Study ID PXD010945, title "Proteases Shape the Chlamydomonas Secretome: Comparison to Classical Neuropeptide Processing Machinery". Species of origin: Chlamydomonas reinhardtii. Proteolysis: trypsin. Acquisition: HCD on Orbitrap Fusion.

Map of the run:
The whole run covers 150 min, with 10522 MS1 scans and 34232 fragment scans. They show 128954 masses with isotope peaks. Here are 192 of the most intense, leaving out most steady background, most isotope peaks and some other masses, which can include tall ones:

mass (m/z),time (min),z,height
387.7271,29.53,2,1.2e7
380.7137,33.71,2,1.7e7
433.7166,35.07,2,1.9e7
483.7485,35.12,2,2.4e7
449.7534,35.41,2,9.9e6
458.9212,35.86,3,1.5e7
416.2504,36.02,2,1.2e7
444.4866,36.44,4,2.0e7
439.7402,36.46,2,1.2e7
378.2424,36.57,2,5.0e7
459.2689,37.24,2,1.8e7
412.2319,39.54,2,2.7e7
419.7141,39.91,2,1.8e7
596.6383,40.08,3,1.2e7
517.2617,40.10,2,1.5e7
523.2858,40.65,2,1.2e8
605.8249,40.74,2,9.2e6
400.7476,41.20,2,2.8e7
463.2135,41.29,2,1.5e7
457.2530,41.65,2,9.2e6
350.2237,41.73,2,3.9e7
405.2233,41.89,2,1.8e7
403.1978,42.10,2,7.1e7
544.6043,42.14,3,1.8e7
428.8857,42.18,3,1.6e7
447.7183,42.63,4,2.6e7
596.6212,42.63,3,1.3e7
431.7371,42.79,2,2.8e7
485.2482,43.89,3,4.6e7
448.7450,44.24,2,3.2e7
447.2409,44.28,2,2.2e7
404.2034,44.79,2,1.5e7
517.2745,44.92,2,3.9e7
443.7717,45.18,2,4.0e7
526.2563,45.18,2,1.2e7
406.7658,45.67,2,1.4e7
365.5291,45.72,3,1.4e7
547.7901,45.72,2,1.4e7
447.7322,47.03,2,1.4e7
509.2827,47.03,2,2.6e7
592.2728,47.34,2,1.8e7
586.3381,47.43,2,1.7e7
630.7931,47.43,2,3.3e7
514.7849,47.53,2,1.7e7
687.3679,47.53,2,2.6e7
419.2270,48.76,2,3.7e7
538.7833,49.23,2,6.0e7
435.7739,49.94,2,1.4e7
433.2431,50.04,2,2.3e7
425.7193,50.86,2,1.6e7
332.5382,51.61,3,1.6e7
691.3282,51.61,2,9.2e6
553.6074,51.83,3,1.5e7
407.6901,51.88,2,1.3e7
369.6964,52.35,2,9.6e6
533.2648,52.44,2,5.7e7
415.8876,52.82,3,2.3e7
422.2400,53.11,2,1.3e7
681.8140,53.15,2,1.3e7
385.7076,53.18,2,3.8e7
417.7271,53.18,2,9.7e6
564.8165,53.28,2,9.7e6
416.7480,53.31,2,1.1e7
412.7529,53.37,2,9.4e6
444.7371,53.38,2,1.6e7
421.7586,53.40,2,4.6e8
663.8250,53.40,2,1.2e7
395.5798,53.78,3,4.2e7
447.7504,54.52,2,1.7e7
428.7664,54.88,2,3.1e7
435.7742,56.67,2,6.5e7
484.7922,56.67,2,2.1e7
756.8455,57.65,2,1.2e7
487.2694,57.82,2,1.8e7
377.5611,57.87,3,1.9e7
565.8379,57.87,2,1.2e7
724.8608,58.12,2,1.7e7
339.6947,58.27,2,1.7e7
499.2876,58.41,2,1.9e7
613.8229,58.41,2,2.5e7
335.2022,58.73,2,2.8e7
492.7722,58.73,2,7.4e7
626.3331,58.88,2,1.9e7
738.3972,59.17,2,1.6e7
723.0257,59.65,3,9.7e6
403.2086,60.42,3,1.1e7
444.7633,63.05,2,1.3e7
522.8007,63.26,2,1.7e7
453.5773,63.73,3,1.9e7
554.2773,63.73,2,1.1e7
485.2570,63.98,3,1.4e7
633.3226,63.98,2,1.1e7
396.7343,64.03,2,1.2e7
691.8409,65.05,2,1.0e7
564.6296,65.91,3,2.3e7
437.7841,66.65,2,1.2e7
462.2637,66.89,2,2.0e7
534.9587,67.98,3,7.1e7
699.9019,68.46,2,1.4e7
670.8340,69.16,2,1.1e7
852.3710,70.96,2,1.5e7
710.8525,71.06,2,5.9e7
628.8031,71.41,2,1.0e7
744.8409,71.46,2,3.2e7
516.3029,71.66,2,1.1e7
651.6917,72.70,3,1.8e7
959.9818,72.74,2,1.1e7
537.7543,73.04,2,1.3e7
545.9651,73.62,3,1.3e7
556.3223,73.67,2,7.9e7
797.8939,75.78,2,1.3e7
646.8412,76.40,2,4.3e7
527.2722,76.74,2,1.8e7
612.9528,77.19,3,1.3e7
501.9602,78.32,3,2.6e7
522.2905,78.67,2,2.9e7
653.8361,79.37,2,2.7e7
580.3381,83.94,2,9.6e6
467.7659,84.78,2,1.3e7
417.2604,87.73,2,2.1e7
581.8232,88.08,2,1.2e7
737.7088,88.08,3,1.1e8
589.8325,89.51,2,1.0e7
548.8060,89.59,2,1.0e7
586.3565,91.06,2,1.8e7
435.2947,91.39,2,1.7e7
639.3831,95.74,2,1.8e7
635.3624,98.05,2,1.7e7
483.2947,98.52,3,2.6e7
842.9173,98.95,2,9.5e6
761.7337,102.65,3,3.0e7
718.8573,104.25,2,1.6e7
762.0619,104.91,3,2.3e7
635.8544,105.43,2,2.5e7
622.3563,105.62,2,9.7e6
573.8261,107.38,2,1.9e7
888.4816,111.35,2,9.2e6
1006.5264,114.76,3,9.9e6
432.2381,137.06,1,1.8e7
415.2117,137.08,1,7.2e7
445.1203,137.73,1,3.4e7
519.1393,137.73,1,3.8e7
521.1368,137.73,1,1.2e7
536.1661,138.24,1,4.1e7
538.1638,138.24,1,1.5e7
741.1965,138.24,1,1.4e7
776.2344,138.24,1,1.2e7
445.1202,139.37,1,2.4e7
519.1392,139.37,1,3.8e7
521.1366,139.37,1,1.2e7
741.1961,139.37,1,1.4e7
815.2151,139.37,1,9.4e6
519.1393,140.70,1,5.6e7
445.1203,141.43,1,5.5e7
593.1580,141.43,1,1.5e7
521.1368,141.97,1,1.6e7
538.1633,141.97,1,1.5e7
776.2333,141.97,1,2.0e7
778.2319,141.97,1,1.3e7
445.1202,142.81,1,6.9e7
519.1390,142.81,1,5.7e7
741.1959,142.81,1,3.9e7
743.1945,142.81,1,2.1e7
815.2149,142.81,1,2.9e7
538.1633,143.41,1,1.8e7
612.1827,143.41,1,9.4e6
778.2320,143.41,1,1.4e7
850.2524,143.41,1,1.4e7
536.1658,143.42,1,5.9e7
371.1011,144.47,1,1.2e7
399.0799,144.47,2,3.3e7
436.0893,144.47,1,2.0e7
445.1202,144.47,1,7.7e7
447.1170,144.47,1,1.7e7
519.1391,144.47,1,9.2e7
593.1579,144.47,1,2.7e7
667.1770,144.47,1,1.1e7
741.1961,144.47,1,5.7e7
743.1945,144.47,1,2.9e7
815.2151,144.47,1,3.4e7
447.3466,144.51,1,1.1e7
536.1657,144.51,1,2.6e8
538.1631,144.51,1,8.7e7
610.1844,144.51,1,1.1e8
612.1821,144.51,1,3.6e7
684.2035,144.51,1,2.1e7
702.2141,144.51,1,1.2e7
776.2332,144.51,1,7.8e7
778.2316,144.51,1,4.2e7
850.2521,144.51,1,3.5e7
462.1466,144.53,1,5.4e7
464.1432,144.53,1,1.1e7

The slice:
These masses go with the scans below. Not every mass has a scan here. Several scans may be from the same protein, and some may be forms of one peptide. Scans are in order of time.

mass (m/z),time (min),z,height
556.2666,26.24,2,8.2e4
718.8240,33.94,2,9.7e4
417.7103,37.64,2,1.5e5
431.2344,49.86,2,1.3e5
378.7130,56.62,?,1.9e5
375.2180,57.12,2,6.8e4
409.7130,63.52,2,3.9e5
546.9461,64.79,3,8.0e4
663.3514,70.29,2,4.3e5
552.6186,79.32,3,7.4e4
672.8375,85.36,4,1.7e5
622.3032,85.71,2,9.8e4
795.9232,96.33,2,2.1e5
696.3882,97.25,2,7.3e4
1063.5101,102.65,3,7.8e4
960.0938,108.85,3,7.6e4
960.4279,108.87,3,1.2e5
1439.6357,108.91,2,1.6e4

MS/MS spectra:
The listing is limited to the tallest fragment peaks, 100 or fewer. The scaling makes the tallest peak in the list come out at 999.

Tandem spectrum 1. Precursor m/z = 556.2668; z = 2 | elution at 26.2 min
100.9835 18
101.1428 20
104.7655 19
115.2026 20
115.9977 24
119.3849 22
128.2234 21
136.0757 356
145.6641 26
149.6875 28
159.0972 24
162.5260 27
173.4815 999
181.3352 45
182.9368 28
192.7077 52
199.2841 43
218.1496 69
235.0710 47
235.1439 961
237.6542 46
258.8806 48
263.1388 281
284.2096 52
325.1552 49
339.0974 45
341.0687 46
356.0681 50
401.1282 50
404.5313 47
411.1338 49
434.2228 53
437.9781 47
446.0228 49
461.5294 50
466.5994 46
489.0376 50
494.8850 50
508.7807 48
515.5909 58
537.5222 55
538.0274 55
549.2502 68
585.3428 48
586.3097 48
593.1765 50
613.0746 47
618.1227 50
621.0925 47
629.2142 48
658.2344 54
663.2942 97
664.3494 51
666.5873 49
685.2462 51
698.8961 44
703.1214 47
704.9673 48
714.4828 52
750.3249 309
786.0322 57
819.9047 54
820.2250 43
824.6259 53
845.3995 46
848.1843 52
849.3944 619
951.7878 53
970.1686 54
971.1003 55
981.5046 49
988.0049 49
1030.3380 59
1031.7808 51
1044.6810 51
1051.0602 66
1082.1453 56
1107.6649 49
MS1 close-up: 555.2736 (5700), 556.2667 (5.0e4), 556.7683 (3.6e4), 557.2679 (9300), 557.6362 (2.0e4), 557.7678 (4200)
Interpretation: YVVSNDTDAK, 0.99
From: Serine/threonine protein phosphatase 2A regulatory subunit (CHLRE_13g567800v5, A8HS05)
Annotated peaks: y2 at 218.1496 | y4 at 434.2228 | y5 at 549.2502 | y6 at 663.2942 | y7 at 750.3249 | y8 at 849.3944 | b2 at 263.1388 | a2 at 235.1439 | imm. Y at 136.0757

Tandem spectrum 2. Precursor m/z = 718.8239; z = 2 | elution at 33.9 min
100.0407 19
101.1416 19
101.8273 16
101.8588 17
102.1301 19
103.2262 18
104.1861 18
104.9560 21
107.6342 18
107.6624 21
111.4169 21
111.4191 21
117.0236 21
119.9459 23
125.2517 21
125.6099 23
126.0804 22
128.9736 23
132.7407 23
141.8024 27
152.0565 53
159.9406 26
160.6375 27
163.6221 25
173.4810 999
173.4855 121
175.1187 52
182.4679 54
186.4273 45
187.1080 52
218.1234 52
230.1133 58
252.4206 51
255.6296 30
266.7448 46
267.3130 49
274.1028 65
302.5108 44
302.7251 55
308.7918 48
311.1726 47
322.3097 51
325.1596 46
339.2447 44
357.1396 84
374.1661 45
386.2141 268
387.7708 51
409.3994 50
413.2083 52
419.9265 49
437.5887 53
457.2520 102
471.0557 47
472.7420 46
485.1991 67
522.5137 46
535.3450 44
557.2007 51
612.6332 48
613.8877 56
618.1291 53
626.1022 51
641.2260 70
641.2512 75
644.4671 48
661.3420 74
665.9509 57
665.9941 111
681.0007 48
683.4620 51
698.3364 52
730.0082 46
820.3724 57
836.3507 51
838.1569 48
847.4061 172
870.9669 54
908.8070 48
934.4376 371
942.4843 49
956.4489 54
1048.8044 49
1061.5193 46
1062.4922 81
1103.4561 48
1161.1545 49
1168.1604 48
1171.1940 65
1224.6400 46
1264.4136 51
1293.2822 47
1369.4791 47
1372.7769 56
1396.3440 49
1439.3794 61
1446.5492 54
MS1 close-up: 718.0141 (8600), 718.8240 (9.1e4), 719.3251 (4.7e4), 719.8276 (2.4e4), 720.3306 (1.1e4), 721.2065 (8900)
Interpretation: no peptide assigned

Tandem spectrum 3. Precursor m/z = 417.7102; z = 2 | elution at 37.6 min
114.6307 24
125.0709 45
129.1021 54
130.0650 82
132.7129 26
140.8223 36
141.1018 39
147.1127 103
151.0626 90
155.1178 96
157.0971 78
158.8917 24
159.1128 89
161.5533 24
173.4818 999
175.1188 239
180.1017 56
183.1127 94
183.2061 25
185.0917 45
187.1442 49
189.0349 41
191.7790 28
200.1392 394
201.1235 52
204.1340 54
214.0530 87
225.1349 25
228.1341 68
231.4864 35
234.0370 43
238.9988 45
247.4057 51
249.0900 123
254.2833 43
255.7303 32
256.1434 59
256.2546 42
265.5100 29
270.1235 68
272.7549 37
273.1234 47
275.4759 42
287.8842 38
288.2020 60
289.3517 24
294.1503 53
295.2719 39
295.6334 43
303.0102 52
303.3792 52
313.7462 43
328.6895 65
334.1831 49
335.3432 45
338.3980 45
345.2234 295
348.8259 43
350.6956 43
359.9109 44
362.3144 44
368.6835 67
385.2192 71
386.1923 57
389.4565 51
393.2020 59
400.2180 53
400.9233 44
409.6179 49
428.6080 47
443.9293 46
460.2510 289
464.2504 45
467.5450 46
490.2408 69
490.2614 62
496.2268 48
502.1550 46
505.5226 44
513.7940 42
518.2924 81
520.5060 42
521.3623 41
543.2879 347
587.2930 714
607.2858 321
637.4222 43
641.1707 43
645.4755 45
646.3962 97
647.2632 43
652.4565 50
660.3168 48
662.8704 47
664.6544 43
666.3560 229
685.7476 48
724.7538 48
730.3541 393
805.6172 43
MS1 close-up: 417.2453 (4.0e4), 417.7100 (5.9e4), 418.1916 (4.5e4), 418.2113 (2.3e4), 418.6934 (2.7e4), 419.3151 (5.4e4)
Interpretation: NLM[+15.9949]DGLR, 0.99
From: Pherophorin domain-containing protein (CHLRE_02g095150v5, A0A2K3E1Y4)
Annotated peaks: y1 at 175.1188 | y2 at 288.2020 | y3 at 345.2234 | y4 at 460.2510 | y5 at 607.2858 | b2 at 228.1341 | y5-CH4SO at 543.2879 | y5-NH3^2 at 295.6334 | a2 at 200.1392

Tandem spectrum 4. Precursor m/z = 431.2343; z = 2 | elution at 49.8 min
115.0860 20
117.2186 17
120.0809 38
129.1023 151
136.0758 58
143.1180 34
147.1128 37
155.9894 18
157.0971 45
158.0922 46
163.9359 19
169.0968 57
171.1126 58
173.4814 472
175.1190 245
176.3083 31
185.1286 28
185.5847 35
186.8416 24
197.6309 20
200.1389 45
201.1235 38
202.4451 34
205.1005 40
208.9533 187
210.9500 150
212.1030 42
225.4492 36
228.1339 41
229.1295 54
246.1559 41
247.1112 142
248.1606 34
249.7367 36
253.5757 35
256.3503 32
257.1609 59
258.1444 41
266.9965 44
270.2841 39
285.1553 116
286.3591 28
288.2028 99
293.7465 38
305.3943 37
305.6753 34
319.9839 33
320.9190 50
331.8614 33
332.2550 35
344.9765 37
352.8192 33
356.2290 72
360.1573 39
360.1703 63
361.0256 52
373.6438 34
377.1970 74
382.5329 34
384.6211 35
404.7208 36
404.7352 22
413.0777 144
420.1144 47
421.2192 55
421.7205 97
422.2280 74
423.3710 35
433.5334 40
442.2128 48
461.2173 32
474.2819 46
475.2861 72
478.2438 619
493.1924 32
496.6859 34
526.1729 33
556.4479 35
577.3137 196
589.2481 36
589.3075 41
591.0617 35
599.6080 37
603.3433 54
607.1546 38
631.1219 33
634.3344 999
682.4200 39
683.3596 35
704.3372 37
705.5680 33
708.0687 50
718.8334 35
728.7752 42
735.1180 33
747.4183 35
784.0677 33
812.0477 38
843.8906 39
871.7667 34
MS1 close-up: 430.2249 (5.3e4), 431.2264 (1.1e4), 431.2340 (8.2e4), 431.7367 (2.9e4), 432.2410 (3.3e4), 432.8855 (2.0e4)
Interpretation: GGLGVTMAR, 0.99
From: Ysc84 actin-binding domain-containing protein (CHLRE_06g264050v5, A8HX11)
Annotated peaks: y1 at 175.1190 | y2 at 246.1559 | y3 at 377.1970 | y4 at 478.2438 | y5 at 577.3137 | y6 at 634.3344 | y7 at 747.4183 | b3 at 228.1339 | b4 at 285.1553 | y1-NH3 at 158.0922 | y2-NH3 at 229.1295 | y3-NH3 at 360.1703 | y4-NH3 at 461.2173 | a3 at 200.1389 | a4 at 257.1609 | precursor-H2O^2 at 422.2280 | int GVT at 258.1444

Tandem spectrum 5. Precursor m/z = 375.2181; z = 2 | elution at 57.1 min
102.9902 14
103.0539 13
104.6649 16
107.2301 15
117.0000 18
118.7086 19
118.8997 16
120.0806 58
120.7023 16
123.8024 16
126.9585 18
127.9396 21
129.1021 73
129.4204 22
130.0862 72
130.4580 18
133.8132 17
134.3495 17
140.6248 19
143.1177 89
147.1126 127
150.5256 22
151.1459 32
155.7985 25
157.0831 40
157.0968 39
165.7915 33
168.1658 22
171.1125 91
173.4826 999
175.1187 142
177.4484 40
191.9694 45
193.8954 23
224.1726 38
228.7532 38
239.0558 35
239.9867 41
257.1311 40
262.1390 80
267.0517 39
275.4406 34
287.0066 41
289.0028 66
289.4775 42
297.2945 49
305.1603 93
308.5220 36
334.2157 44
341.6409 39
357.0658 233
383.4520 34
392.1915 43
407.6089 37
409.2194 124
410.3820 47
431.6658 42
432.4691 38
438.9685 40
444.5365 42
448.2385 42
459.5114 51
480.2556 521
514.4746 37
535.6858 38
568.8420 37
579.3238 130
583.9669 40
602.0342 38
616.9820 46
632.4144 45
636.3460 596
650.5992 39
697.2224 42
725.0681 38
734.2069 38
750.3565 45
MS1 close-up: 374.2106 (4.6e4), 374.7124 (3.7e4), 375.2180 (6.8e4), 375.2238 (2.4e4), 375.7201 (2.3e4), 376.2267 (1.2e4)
Interpretation: LGVASFR, 0.99
From: Uncharacterized protein (CHLRE_16g674000v5, A0A2K3CVI9)
Annotated peaks: y1 at 175.1187 | y3 at 409.2194 | y4 at 480.2556 | y5 at 579.3238 | y6 at 636.3460 | b2 at 171.1125 | y2-NH3 at 305.1603 | y3-NH3 at 392.1915 | a2 at 143.1177 | imm. F at 120.0806

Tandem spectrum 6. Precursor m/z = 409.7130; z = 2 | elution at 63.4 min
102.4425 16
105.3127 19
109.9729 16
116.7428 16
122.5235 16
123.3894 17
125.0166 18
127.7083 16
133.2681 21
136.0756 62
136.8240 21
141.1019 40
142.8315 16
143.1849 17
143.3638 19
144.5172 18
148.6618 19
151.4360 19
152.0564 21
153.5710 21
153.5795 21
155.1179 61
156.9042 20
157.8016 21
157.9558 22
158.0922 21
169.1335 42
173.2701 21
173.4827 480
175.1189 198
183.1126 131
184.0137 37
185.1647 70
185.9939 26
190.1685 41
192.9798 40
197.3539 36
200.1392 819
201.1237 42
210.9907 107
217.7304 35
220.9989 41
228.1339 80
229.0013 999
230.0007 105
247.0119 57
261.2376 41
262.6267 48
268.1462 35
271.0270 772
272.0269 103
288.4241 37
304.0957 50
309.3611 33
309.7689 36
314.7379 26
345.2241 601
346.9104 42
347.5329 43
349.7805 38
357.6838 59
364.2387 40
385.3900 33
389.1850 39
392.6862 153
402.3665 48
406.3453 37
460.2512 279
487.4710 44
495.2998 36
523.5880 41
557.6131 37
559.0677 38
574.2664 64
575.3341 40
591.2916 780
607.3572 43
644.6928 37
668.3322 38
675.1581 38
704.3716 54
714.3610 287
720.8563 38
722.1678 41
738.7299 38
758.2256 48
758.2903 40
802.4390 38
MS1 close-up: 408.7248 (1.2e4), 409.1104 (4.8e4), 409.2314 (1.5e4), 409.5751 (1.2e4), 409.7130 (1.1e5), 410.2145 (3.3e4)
Relative to scan 3, the neutral mass is about 15.99 Da lighter. Shared peaks include scan 3's b2, y1, y3 and y4. Moved by the same mass: that scan's y5 to 591.2916.
Interpretation: NLMDGLR, 0.99
From: Pherophorin domain-containing protein (CHLRE_02g095150v5, A0A2K3E1Y4)
Annotated peaks: y1 at 175.1189 | y3 at 345.2241 | y4 at 460.2512 | y5 at 591.2916 | y6 at 704.3716 | b2 at 228.1339 | y1-NH3 at 158.0922 | y5-NH3 at 574.2664 | a2 at 200.1392 | int MDG at 304.0957

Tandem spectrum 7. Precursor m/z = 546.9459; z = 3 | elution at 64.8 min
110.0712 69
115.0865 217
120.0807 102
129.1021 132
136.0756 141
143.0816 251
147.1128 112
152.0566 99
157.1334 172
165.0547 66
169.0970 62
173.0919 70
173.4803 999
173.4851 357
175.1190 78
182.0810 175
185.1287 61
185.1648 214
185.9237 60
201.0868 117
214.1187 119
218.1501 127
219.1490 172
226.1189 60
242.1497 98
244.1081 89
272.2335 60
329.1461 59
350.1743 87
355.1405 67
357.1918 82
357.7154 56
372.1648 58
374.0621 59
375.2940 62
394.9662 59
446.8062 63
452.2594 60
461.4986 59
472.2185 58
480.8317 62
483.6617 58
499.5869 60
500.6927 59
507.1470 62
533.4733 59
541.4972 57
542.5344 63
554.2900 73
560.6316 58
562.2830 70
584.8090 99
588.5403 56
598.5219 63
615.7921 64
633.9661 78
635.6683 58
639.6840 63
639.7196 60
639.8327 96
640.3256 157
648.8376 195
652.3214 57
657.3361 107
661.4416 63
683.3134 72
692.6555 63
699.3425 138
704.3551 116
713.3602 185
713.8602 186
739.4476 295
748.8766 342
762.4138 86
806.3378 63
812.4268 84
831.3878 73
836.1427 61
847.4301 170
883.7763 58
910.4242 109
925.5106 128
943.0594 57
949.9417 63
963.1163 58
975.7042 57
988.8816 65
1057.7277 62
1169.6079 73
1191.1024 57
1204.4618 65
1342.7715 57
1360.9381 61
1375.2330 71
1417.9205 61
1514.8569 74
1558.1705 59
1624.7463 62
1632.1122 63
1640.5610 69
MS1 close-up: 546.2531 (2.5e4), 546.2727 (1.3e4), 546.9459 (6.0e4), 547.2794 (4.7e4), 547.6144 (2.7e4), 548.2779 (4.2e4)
Interpretation: AAAEQGWLLHTNEAK, 0.99
From: C-CAP/cofactor C-like domain-containing protein (CHLRE_03g205750v5, A0A2K3DZ21)
Annotated peaks: y1 at 147.1128 | y2 at 218.1501 | y5 at 562.2830 | y6 at 699.3425 | y6^2 at 350.1743 | y7 at 812.4268 | y8 at 925.5106 | y10^2 at 584.8090 | y11^2 at 648.8376 | y12^2 at 713.3602 | y13^2 at 748.8766 | y13^3 at 499.5869 | b2 at 143.0816 | b3 at 214.1187 | y1-H2O at 129.1021 | y11-H2O^2 at 639.8327 | y11-NH3^2 at 640.3256 | y12-H2O^2 at 704.3551 | a2 at 115.0865 | int AEQ at 329.1461 | int GWL at 357.1918 | int QGW at 372.1648 | imm. H at 110.0712 | y12^2 13C at 713.8602

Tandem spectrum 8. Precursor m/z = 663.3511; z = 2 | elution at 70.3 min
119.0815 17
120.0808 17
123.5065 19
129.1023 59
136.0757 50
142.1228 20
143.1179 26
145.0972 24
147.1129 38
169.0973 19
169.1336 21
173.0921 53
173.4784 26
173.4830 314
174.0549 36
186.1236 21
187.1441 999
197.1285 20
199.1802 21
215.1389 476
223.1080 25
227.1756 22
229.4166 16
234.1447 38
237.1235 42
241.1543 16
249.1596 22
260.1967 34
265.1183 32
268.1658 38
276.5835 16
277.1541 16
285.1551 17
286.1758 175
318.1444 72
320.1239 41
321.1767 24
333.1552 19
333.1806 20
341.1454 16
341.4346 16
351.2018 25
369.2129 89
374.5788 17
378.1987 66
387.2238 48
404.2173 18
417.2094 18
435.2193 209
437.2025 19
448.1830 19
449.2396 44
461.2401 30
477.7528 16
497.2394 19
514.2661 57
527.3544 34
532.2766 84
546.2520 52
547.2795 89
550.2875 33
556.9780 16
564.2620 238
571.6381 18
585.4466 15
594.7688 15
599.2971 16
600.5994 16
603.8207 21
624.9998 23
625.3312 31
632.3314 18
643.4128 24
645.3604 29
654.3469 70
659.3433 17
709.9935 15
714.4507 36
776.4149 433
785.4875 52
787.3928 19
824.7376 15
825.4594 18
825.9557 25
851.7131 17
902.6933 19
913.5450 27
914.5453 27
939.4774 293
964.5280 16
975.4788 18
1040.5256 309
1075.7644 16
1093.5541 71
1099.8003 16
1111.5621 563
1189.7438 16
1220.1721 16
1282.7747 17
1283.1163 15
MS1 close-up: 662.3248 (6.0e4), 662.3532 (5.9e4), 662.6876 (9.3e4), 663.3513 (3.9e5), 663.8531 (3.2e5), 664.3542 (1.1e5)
Interpretation: no reliable match

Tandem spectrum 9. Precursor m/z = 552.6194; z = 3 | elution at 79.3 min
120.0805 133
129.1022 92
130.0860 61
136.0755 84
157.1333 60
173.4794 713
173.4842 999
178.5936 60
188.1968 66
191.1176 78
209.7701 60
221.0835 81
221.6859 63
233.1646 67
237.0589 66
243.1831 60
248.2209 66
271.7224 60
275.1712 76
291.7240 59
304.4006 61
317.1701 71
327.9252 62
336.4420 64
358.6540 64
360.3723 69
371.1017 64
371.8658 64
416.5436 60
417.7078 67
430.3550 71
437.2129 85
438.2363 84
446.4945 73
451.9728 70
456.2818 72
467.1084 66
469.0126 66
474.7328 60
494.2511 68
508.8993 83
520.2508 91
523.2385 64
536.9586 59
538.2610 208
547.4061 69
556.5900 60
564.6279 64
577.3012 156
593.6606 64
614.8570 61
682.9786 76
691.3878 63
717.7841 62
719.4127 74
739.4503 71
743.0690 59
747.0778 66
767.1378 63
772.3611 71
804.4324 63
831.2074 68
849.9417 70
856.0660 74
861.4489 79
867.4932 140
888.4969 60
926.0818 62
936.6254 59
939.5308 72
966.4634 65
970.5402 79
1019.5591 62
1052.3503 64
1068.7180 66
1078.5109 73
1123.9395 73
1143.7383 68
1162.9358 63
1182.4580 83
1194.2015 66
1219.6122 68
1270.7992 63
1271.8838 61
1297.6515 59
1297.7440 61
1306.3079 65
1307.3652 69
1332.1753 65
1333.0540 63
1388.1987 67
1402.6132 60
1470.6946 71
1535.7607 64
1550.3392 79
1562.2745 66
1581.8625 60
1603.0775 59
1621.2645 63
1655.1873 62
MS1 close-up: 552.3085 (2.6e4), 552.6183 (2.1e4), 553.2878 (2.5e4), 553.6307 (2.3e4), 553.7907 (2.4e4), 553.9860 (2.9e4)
Interpretation: HIDATLGSGNIMEAVK, 0.90
From: Uncharacterized protein (CHLRE_02g107850v5, A8I3T3)
Annotated peaks: y5 at 577.3012 | y7 at 804.4324 | y8 at 861.4489 | b4 at 437.2129 | b5 at 538.2610 | b10 at 966.4634 | y1-H2O at 129.1022 | y1-NH3 at 130.0860 | y10-H2O^2 at 494.2511 | b5-H2O at 520.2508 | b6-H2O^2 at 317.1701 | b9-H2O^2 at 417.7078 | b10-H2O^2 at 474.7328

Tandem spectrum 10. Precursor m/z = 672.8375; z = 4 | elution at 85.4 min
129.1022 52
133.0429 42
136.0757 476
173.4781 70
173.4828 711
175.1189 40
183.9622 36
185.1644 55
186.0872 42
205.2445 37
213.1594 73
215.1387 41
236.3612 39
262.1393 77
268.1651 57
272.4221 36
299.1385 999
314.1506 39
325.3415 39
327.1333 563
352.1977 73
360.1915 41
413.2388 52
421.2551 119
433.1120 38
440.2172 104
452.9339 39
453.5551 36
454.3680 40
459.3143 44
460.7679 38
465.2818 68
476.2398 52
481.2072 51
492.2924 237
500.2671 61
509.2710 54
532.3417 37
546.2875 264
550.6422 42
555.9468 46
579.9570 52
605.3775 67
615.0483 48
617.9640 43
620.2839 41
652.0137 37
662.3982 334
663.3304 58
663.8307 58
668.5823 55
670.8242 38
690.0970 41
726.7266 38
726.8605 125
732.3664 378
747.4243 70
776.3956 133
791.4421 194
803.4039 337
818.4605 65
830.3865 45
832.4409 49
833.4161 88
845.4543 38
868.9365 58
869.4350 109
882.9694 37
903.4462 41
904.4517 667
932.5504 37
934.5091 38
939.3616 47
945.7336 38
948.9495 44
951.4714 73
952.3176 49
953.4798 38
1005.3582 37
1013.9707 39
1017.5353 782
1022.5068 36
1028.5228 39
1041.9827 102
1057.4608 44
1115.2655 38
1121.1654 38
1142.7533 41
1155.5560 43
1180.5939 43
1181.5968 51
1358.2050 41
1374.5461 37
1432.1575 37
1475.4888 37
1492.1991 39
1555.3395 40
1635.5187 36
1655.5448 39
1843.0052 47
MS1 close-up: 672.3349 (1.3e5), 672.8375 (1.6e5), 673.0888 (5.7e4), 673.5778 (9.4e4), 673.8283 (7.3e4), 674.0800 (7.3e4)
Interpretation: LTHIGGDESM[+15.9949]KPGIVNAC[+57.0215]EGLAFVR with an M+1 precursor, 0.98
From: Ysc84 actin-binding domain-containing protein (CHLRE_06g264050v5, A8HX11)
Annotated peaks: y1 at 175.1189 | y3 at 421.2551 | y4 at 492.2924 | y5 at 605.3775 | y6 at 662.3982 | y7 at 791.4421 | y8 at 951.4714 | y8^2 at 476.2398 | y9 at 1022.5068 | b2 at 215.1387 | b3 at 352.1977 | b4 at 465.2818 | b10 at 1057.4608 | b14^2 at 726.8605 | b15^2 at 776.3956 | b16^2 at 833.4161 | b16^3 at 555.9468 | b17^2 at 868.9365 | b18^2 at 948.9495 | b20^2 at 1041.9827 | imm. C(cam) at 133.0429 | b17^2 13C at 869.4350

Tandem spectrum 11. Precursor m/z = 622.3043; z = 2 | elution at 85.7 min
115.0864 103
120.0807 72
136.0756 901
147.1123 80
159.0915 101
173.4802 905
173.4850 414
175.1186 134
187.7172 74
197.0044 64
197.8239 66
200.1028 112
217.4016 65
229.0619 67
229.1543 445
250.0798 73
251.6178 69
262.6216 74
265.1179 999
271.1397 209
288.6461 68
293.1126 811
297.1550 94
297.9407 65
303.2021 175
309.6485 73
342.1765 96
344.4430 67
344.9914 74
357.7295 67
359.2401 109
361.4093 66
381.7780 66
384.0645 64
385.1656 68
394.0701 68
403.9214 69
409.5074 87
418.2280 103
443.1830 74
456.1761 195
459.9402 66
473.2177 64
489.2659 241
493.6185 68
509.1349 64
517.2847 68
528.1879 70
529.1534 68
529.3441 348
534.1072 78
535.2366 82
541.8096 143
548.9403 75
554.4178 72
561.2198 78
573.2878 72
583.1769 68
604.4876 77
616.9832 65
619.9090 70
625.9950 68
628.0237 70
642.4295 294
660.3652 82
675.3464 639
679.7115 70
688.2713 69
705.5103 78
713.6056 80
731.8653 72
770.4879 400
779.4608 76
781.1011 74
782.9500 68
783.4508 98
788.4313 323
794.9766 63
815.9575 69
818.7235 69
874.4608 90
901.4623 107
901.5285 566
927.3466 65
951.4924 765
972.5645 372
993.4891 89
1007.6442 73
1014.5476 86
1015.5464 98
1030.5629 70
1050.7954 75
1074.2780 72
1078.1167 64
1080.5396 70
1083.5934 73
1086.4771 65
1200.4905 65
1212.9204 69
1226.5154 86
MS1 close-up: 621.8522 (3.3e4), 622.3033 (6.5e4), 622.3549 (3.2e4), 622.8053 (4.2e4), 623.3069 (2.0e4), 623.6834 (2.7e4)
Interpretation: YEYLWADGVK, 0.99
From: Uncharacterized protein (CHLRE_02g107850v5, A8I3T3)
Annotated peaks: y1 at 147.1123 | y3 at 303.2021 | y4 at 418.2280 | y5 at 489.2659 | y6 at 675.3464 | y7 at 788.4313 | y8 at 951.4924 | y9 at 1080.5396 | b2 at 293.1126 | b3 at 456.1761 | y2-NH3 at 229.1543 | a2 at 265.1179 | imm. Y at 136.0756 | imm. W at 159.0915
Another precursor seems to contribute: AAQAMQLGLALR, 2+, precursor 621.85. Ions: y1 at 175.1186 | b3 at 271.1397 | b4 at 342.1765 | y3 at 359.2401 | b5 at 473.2177 | y5 at 529.3441 | y6 at 642.4295 | y7 at 770.4879 | y8 at 901.5285 | y9 at 972.5645

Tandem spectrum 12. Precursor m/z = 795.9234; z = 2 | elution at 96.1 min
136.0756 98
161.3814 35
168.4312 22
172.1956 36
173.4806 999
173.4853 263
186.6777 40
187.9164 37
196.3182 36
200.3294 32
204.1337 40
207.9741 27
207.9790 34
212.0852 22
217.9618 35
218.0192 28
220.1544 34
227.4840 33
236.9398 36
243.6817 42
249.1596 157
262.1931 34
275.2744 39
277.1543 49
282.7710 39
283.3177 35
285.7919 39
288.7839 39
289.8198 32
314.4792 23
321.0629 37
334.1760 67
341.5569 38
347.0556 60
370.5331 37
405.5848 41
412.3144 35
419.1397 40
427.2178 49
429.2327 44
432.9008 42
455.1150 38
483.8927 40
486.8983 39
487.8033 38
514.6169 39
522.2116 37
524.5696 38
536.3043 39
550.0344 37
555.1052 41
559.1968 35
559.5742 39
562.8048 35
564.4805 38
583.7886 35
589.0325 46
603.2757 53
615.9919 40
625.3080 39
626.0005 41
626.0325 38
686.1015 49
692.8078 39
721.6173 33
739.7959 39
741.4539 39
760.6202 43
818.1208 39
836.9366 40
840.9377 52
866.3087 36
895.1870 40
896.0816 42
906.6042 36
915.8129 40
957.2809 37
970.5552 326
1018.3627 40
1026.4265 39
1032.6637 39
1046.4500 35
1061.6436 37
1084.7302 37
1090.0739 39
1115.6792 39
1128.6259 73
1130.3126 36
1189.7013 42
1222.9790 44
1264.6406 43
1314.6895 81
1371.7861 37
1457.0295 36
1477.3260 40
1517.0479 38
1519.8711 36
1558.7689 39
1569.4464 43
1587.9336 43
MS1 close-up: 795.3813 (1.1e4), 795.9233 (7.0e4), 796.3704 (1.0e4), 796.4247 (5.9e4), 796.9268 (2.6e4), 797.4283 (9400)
Interpretation: LYGEGTPITDVLQGK, 0.90
From: Ysc84 actin-binding domain-containing protein (CHLRE_06g264050v5, A8HX11)
Annotated peaks: y2 at 204.1337 | y9 at 970.5552 | y10^2 at 536.3043 | y11 at 1128.6259 | y13 at 1314.6895 | b2 at 277.1543 | b3 at 334.1760 | b6-H2O at 603.2757 | a2 at 249.1596 | imm. Y at 136.0756

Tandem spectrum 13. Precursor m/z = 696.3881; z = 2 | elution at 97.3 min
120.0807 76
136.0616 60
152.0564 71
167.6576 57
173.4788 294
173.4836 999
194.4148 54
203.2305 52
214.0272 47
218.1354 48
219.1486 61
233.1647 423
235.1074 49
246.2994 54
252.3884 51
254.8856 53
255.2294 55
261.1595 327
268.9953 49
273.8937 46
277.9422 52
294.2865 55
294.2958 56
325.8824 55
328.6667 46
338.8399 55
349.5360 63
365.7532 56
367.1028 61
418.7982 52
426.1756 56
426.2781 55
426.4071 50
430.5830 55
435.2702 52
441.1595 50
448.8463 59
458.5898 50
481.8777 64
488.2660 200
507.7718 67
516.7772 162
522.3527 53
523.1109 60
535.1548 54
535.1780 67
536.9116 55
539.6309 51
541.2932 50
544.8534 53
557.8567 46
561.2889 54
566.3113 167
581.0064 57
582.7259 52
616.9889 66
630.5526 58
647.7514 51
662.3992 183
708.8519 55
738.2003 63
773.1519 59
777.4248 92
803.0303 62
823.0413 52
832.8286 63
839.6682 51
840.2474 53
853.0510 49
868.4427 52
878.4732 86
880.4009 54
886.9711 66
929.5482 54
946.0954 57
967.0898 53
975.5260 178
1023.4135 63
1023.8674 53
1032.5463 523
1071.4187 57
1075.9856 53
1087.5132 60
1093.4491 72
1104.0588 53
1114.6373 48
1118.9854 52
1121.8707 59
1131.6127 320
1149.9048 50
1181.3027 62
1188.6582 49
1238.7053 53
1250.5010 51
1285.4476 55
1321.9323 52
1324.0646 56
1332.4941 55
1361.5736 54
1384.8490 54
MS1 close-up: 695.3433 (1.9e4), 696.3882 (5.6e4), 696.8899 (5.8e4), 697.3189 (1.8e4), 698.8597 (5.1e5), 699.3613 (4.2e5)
Interpretation: IFVGPTDGAVFIR, 0.99
From: C-CAP/cofactor C-like domain-containing protein (CHLRE_03g205750v5, A0A2K3DZ21)
Annotated peaks: y3 at 435.2702 | y6 at 662.3992 | y7 at 777.4248 | y8 at 878.4732 | y9 at 975.5260 | y9^2 at 488.2660 | y10 at 1032.5463 | y10^2 at 516.7772 | y11 at 1131.6127 | y11^2 at 566.3113 | b2 at 261.1595 | y10-H2O^2 at 507.7718 | a2 at 233.1647 | imm. F at 120.0807

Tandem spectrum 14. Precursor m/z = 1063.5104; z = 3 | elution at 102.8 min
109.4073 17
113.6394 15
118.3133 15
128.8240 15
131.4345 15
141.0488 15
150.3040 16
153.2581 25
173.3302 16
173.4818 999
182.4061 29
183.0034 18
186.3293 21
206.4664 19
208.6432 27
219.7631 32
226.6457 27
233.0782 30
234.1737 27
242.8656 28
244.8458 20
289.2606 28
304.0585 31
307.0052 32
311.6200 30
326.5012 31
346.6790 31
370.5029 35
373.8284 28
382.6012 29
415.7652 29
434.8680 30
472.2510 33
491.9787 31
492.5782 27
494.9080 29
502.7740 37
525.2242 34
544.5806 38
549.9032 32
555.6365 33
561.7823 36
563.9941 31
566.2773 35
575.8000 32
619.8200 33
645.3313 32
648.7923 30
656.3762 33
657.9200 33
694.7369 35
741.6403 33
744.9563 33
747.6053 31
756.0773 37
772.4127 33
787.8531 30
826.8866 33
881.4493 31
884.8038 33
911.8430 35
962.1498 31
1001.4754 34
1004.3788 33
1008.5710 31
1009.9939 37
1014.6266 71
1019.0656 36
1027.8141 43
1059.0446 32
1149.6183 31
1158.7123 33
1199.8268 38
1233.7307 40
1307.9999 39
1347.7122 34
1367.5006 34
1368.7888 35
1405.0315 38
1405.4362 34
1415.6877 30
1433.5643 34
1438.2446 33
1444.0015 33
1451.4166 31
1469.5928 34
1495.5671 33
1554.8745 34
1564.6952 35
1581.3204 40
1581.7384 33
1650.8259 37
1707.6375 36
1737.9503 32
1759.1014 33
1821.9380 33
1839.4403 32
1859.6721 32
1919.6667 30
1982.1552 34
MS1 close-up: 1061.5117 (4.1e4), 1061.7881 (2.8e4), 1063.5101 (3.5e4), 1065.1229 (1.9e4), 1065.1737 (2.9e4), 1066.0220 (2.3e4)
Interpretation: unknown

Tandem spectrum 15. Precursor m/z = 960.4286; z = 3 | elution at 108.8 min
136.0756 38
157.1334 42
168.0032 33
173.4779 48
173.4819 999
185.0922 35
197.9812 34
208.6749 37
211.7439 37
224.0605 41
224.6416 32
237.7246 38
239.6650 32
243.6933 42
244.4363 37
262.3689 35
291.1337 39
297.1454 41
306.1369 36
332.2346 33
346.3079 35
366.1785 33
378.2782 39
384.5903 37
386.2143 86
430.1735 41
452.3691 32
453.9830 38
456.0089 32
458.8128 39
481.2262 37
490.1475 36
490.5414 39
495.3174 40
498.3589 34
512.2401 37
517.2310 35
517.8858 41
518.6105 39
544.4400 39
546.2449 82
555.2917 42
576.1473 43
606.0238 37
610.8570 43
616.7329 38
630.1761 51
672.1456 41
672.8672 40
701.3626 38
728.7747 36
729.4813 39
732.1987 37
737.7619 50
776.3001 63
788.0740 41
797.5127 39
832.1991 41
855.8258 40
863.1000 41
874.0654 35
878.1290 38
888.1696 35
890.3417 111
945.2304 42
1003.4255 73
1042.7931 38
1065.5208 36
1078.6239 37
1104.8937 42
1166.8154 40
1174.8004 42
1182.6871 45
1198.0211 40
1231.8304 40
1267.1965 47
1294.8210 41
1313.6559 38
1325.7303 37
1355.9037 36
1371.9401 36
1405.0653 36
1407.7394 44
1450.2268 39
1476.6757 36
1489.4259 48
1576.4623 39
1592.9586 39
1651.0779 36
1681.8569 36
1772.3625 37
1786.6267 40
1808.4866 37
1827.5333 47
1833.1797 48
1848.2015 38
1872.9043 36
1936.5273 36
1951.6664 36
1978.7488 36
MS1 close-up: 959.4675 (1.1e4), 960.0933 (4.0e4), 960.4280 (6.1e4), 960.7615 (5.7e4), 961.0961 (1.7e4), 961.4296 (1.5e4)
Interpretation: AIFTTYGWEEGTQYDLLNDDC[+57.0215]PNR with an M+1 precursor, 0.60
From: Pherophorin domain-containing protein (CHLRE_02g095150v5, A0A2K3E1Y4), if the peptide is right
Annotated peaks: y3 at 386.2143 | y4 at 546.2449 | y6 at 776.3001 | y7 at 890.3417 | y8 at 1003.4255 | a2 at 157.1334 | imm. Y at 136.0756

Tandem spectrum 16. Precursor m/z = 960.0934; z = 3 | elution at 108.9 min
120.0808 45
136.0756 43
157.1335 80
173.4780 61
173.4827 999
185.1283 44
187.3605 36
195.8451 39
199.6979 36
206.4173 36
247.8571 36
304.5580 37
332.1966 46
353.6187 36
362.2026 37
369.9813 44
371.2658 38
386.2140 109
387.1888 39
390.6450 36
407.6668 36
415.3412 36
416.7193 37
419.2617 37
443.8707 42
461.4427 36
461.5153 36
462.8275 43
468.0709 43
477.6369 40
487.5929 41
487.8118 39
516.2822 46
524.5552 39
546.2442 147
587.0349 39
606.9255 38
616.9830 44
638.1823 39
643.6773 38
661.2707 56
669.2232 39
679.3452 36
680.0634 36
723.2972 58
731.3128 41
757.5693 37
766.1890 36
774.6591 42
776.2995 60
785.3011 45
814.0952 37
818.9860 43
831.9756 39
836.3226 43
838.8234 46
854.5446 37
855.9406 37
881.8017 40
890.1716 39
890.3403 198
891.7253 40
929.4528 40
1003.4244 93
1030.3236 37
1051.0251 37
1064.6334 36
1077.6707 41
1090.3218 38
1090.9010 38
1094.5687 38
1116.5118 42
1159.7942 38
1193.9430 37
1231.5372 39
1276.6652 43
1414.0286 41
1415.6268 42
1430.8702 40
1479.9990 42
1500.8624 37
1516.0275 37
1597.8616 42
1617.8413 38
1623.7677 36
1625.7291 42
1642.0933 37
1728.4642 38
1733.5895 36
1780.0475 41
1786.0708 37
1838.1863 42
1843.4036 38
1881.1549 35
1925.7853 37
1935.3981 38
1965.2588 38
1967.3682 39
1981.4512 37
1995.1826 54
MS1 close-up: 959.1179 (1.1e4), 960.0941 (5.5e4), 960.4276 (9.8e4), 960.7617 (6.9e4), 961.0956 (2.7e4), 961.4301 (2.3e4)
Interpretation: AIFTTYGWEEGTQYDLLNDDC[+57.0215]PNR, 0.90
From: Pherophorin domain-containing protein (CHLRE_02g095150v5, A0A2K3E1Y4)
Annotated peaks: y3 at 386.2140 | y4 at 546.2442 | y5 at 661.2707 | y6 at 776.2995 | y7 at 890.3403 | y8 at 1003.4244 | y9 at 1116.5118 | y10 at 1231.5372 | b2 at 185.1283 | b3 at 332.1966 | b5-H2O at 516.2822 | b6-H2O at 679.3452 | a2 at 157.1335 | imm. F at 120.0808 | imm. Y at 136.0756

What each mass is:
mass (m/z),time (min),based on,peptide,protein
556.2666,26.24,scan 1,YVVSNDTDAK,Serine/threonine protein phosphatase 2A regulatory subunit (A8HS05)
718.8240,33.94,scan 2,no label,-
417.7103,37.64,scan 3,NLM[+15.9949]DGLR,Pherophorin domain-containing protein (A0A2K3E1Y4)
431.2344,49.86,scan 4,GGLGVTMAR,Ysc84 actin-binding domain-containing protein (A8HX11)
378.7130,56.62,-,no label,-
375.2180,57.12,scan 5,LGVASFR,Uncharacterized protein (A0A2K3CVI9)
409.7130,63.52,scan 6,NLMDGLR,Pherophorin domain-containing protein (A0A2K3E1Y4)
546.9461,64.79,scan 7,AAAEQGWLLHTNEAK,C-CAP/cofactor C-like domain-containing protein (A0A2K3DZ21)
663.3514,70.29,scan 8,no label,-
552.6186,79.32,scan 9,HIDATLGSGNIMEAVK,Uncharacterized protein (A8I3T3)
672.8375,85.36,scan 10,LTHIGGDESM[+15.9949]KPGIVNAC[+57.0215]EGLAFVR with an M+1 precursor,Ysc84 actin-binding domain-containing protein (A8HX11)
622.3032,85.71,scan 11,YEYLWADGVK,Uncharacterized protein (A8I3T3)
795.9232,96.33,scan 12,LYGEGTPITDVLQGK,Ysc84 actin-binding domain-containing protein (A8HX11)
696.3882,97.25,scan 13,IFVGPTDGAVFIR,C-CAP/cofactor C-like domain-containing protein (A0A2K3DZ21)
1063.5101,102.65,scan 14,no label,-
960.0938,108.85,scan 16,AIFTTYGWEEGTQYDLLNDDC[+57.0215]PNR,Pherophorin domain-containing protein (A0A2K3E1Y4)
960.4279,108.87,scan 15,AIFTTYGWEEGTQYDLLNDDC[+57.0215]PNR with an M+1 precursor (uncertain),"Pherophorin domain-containing protein (A0A2K3E1Y4), if the peptide is right"
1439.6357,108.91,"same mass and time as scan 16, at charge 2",AIFTTYGWEEGTQYDLLNDDC[+57.0215]PNR,Pherophorin domain-containing protein (A0A2K3E1Y4)

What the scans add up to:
- Scans 3, 6 and 16: 2 peptides of Pherophorin domain-containing protein (CHLRE_02g095150v5, A0A2K3E1Y4). These scans cover residues 975-1005 of its 1094 residues. Scan 15 may belong here too.
- Scans 4, 10 and 12: 3 peptides of Ysc84 actin-binding domain-containing protein (CHLRE_06g264050v5, A8HX11). These scans cover residues 48-72, 76-84 and 214-228 of its 251 residues.
- Scans 7 and 13: 2 peptides of C-CAP/cofactor C-like domain-containing protein (CHLRE_03g205750v5, A0A2K3DZ21). These scans cover residues 110-122 and 300-314 of its 387 residues.
- Scans 9 and 11: 2 peptides of Uncharacterized protein (CHLRE_02g107850v5, A8I3T3). These scans cover residues 31-46 and 93-102 of its 224 residues.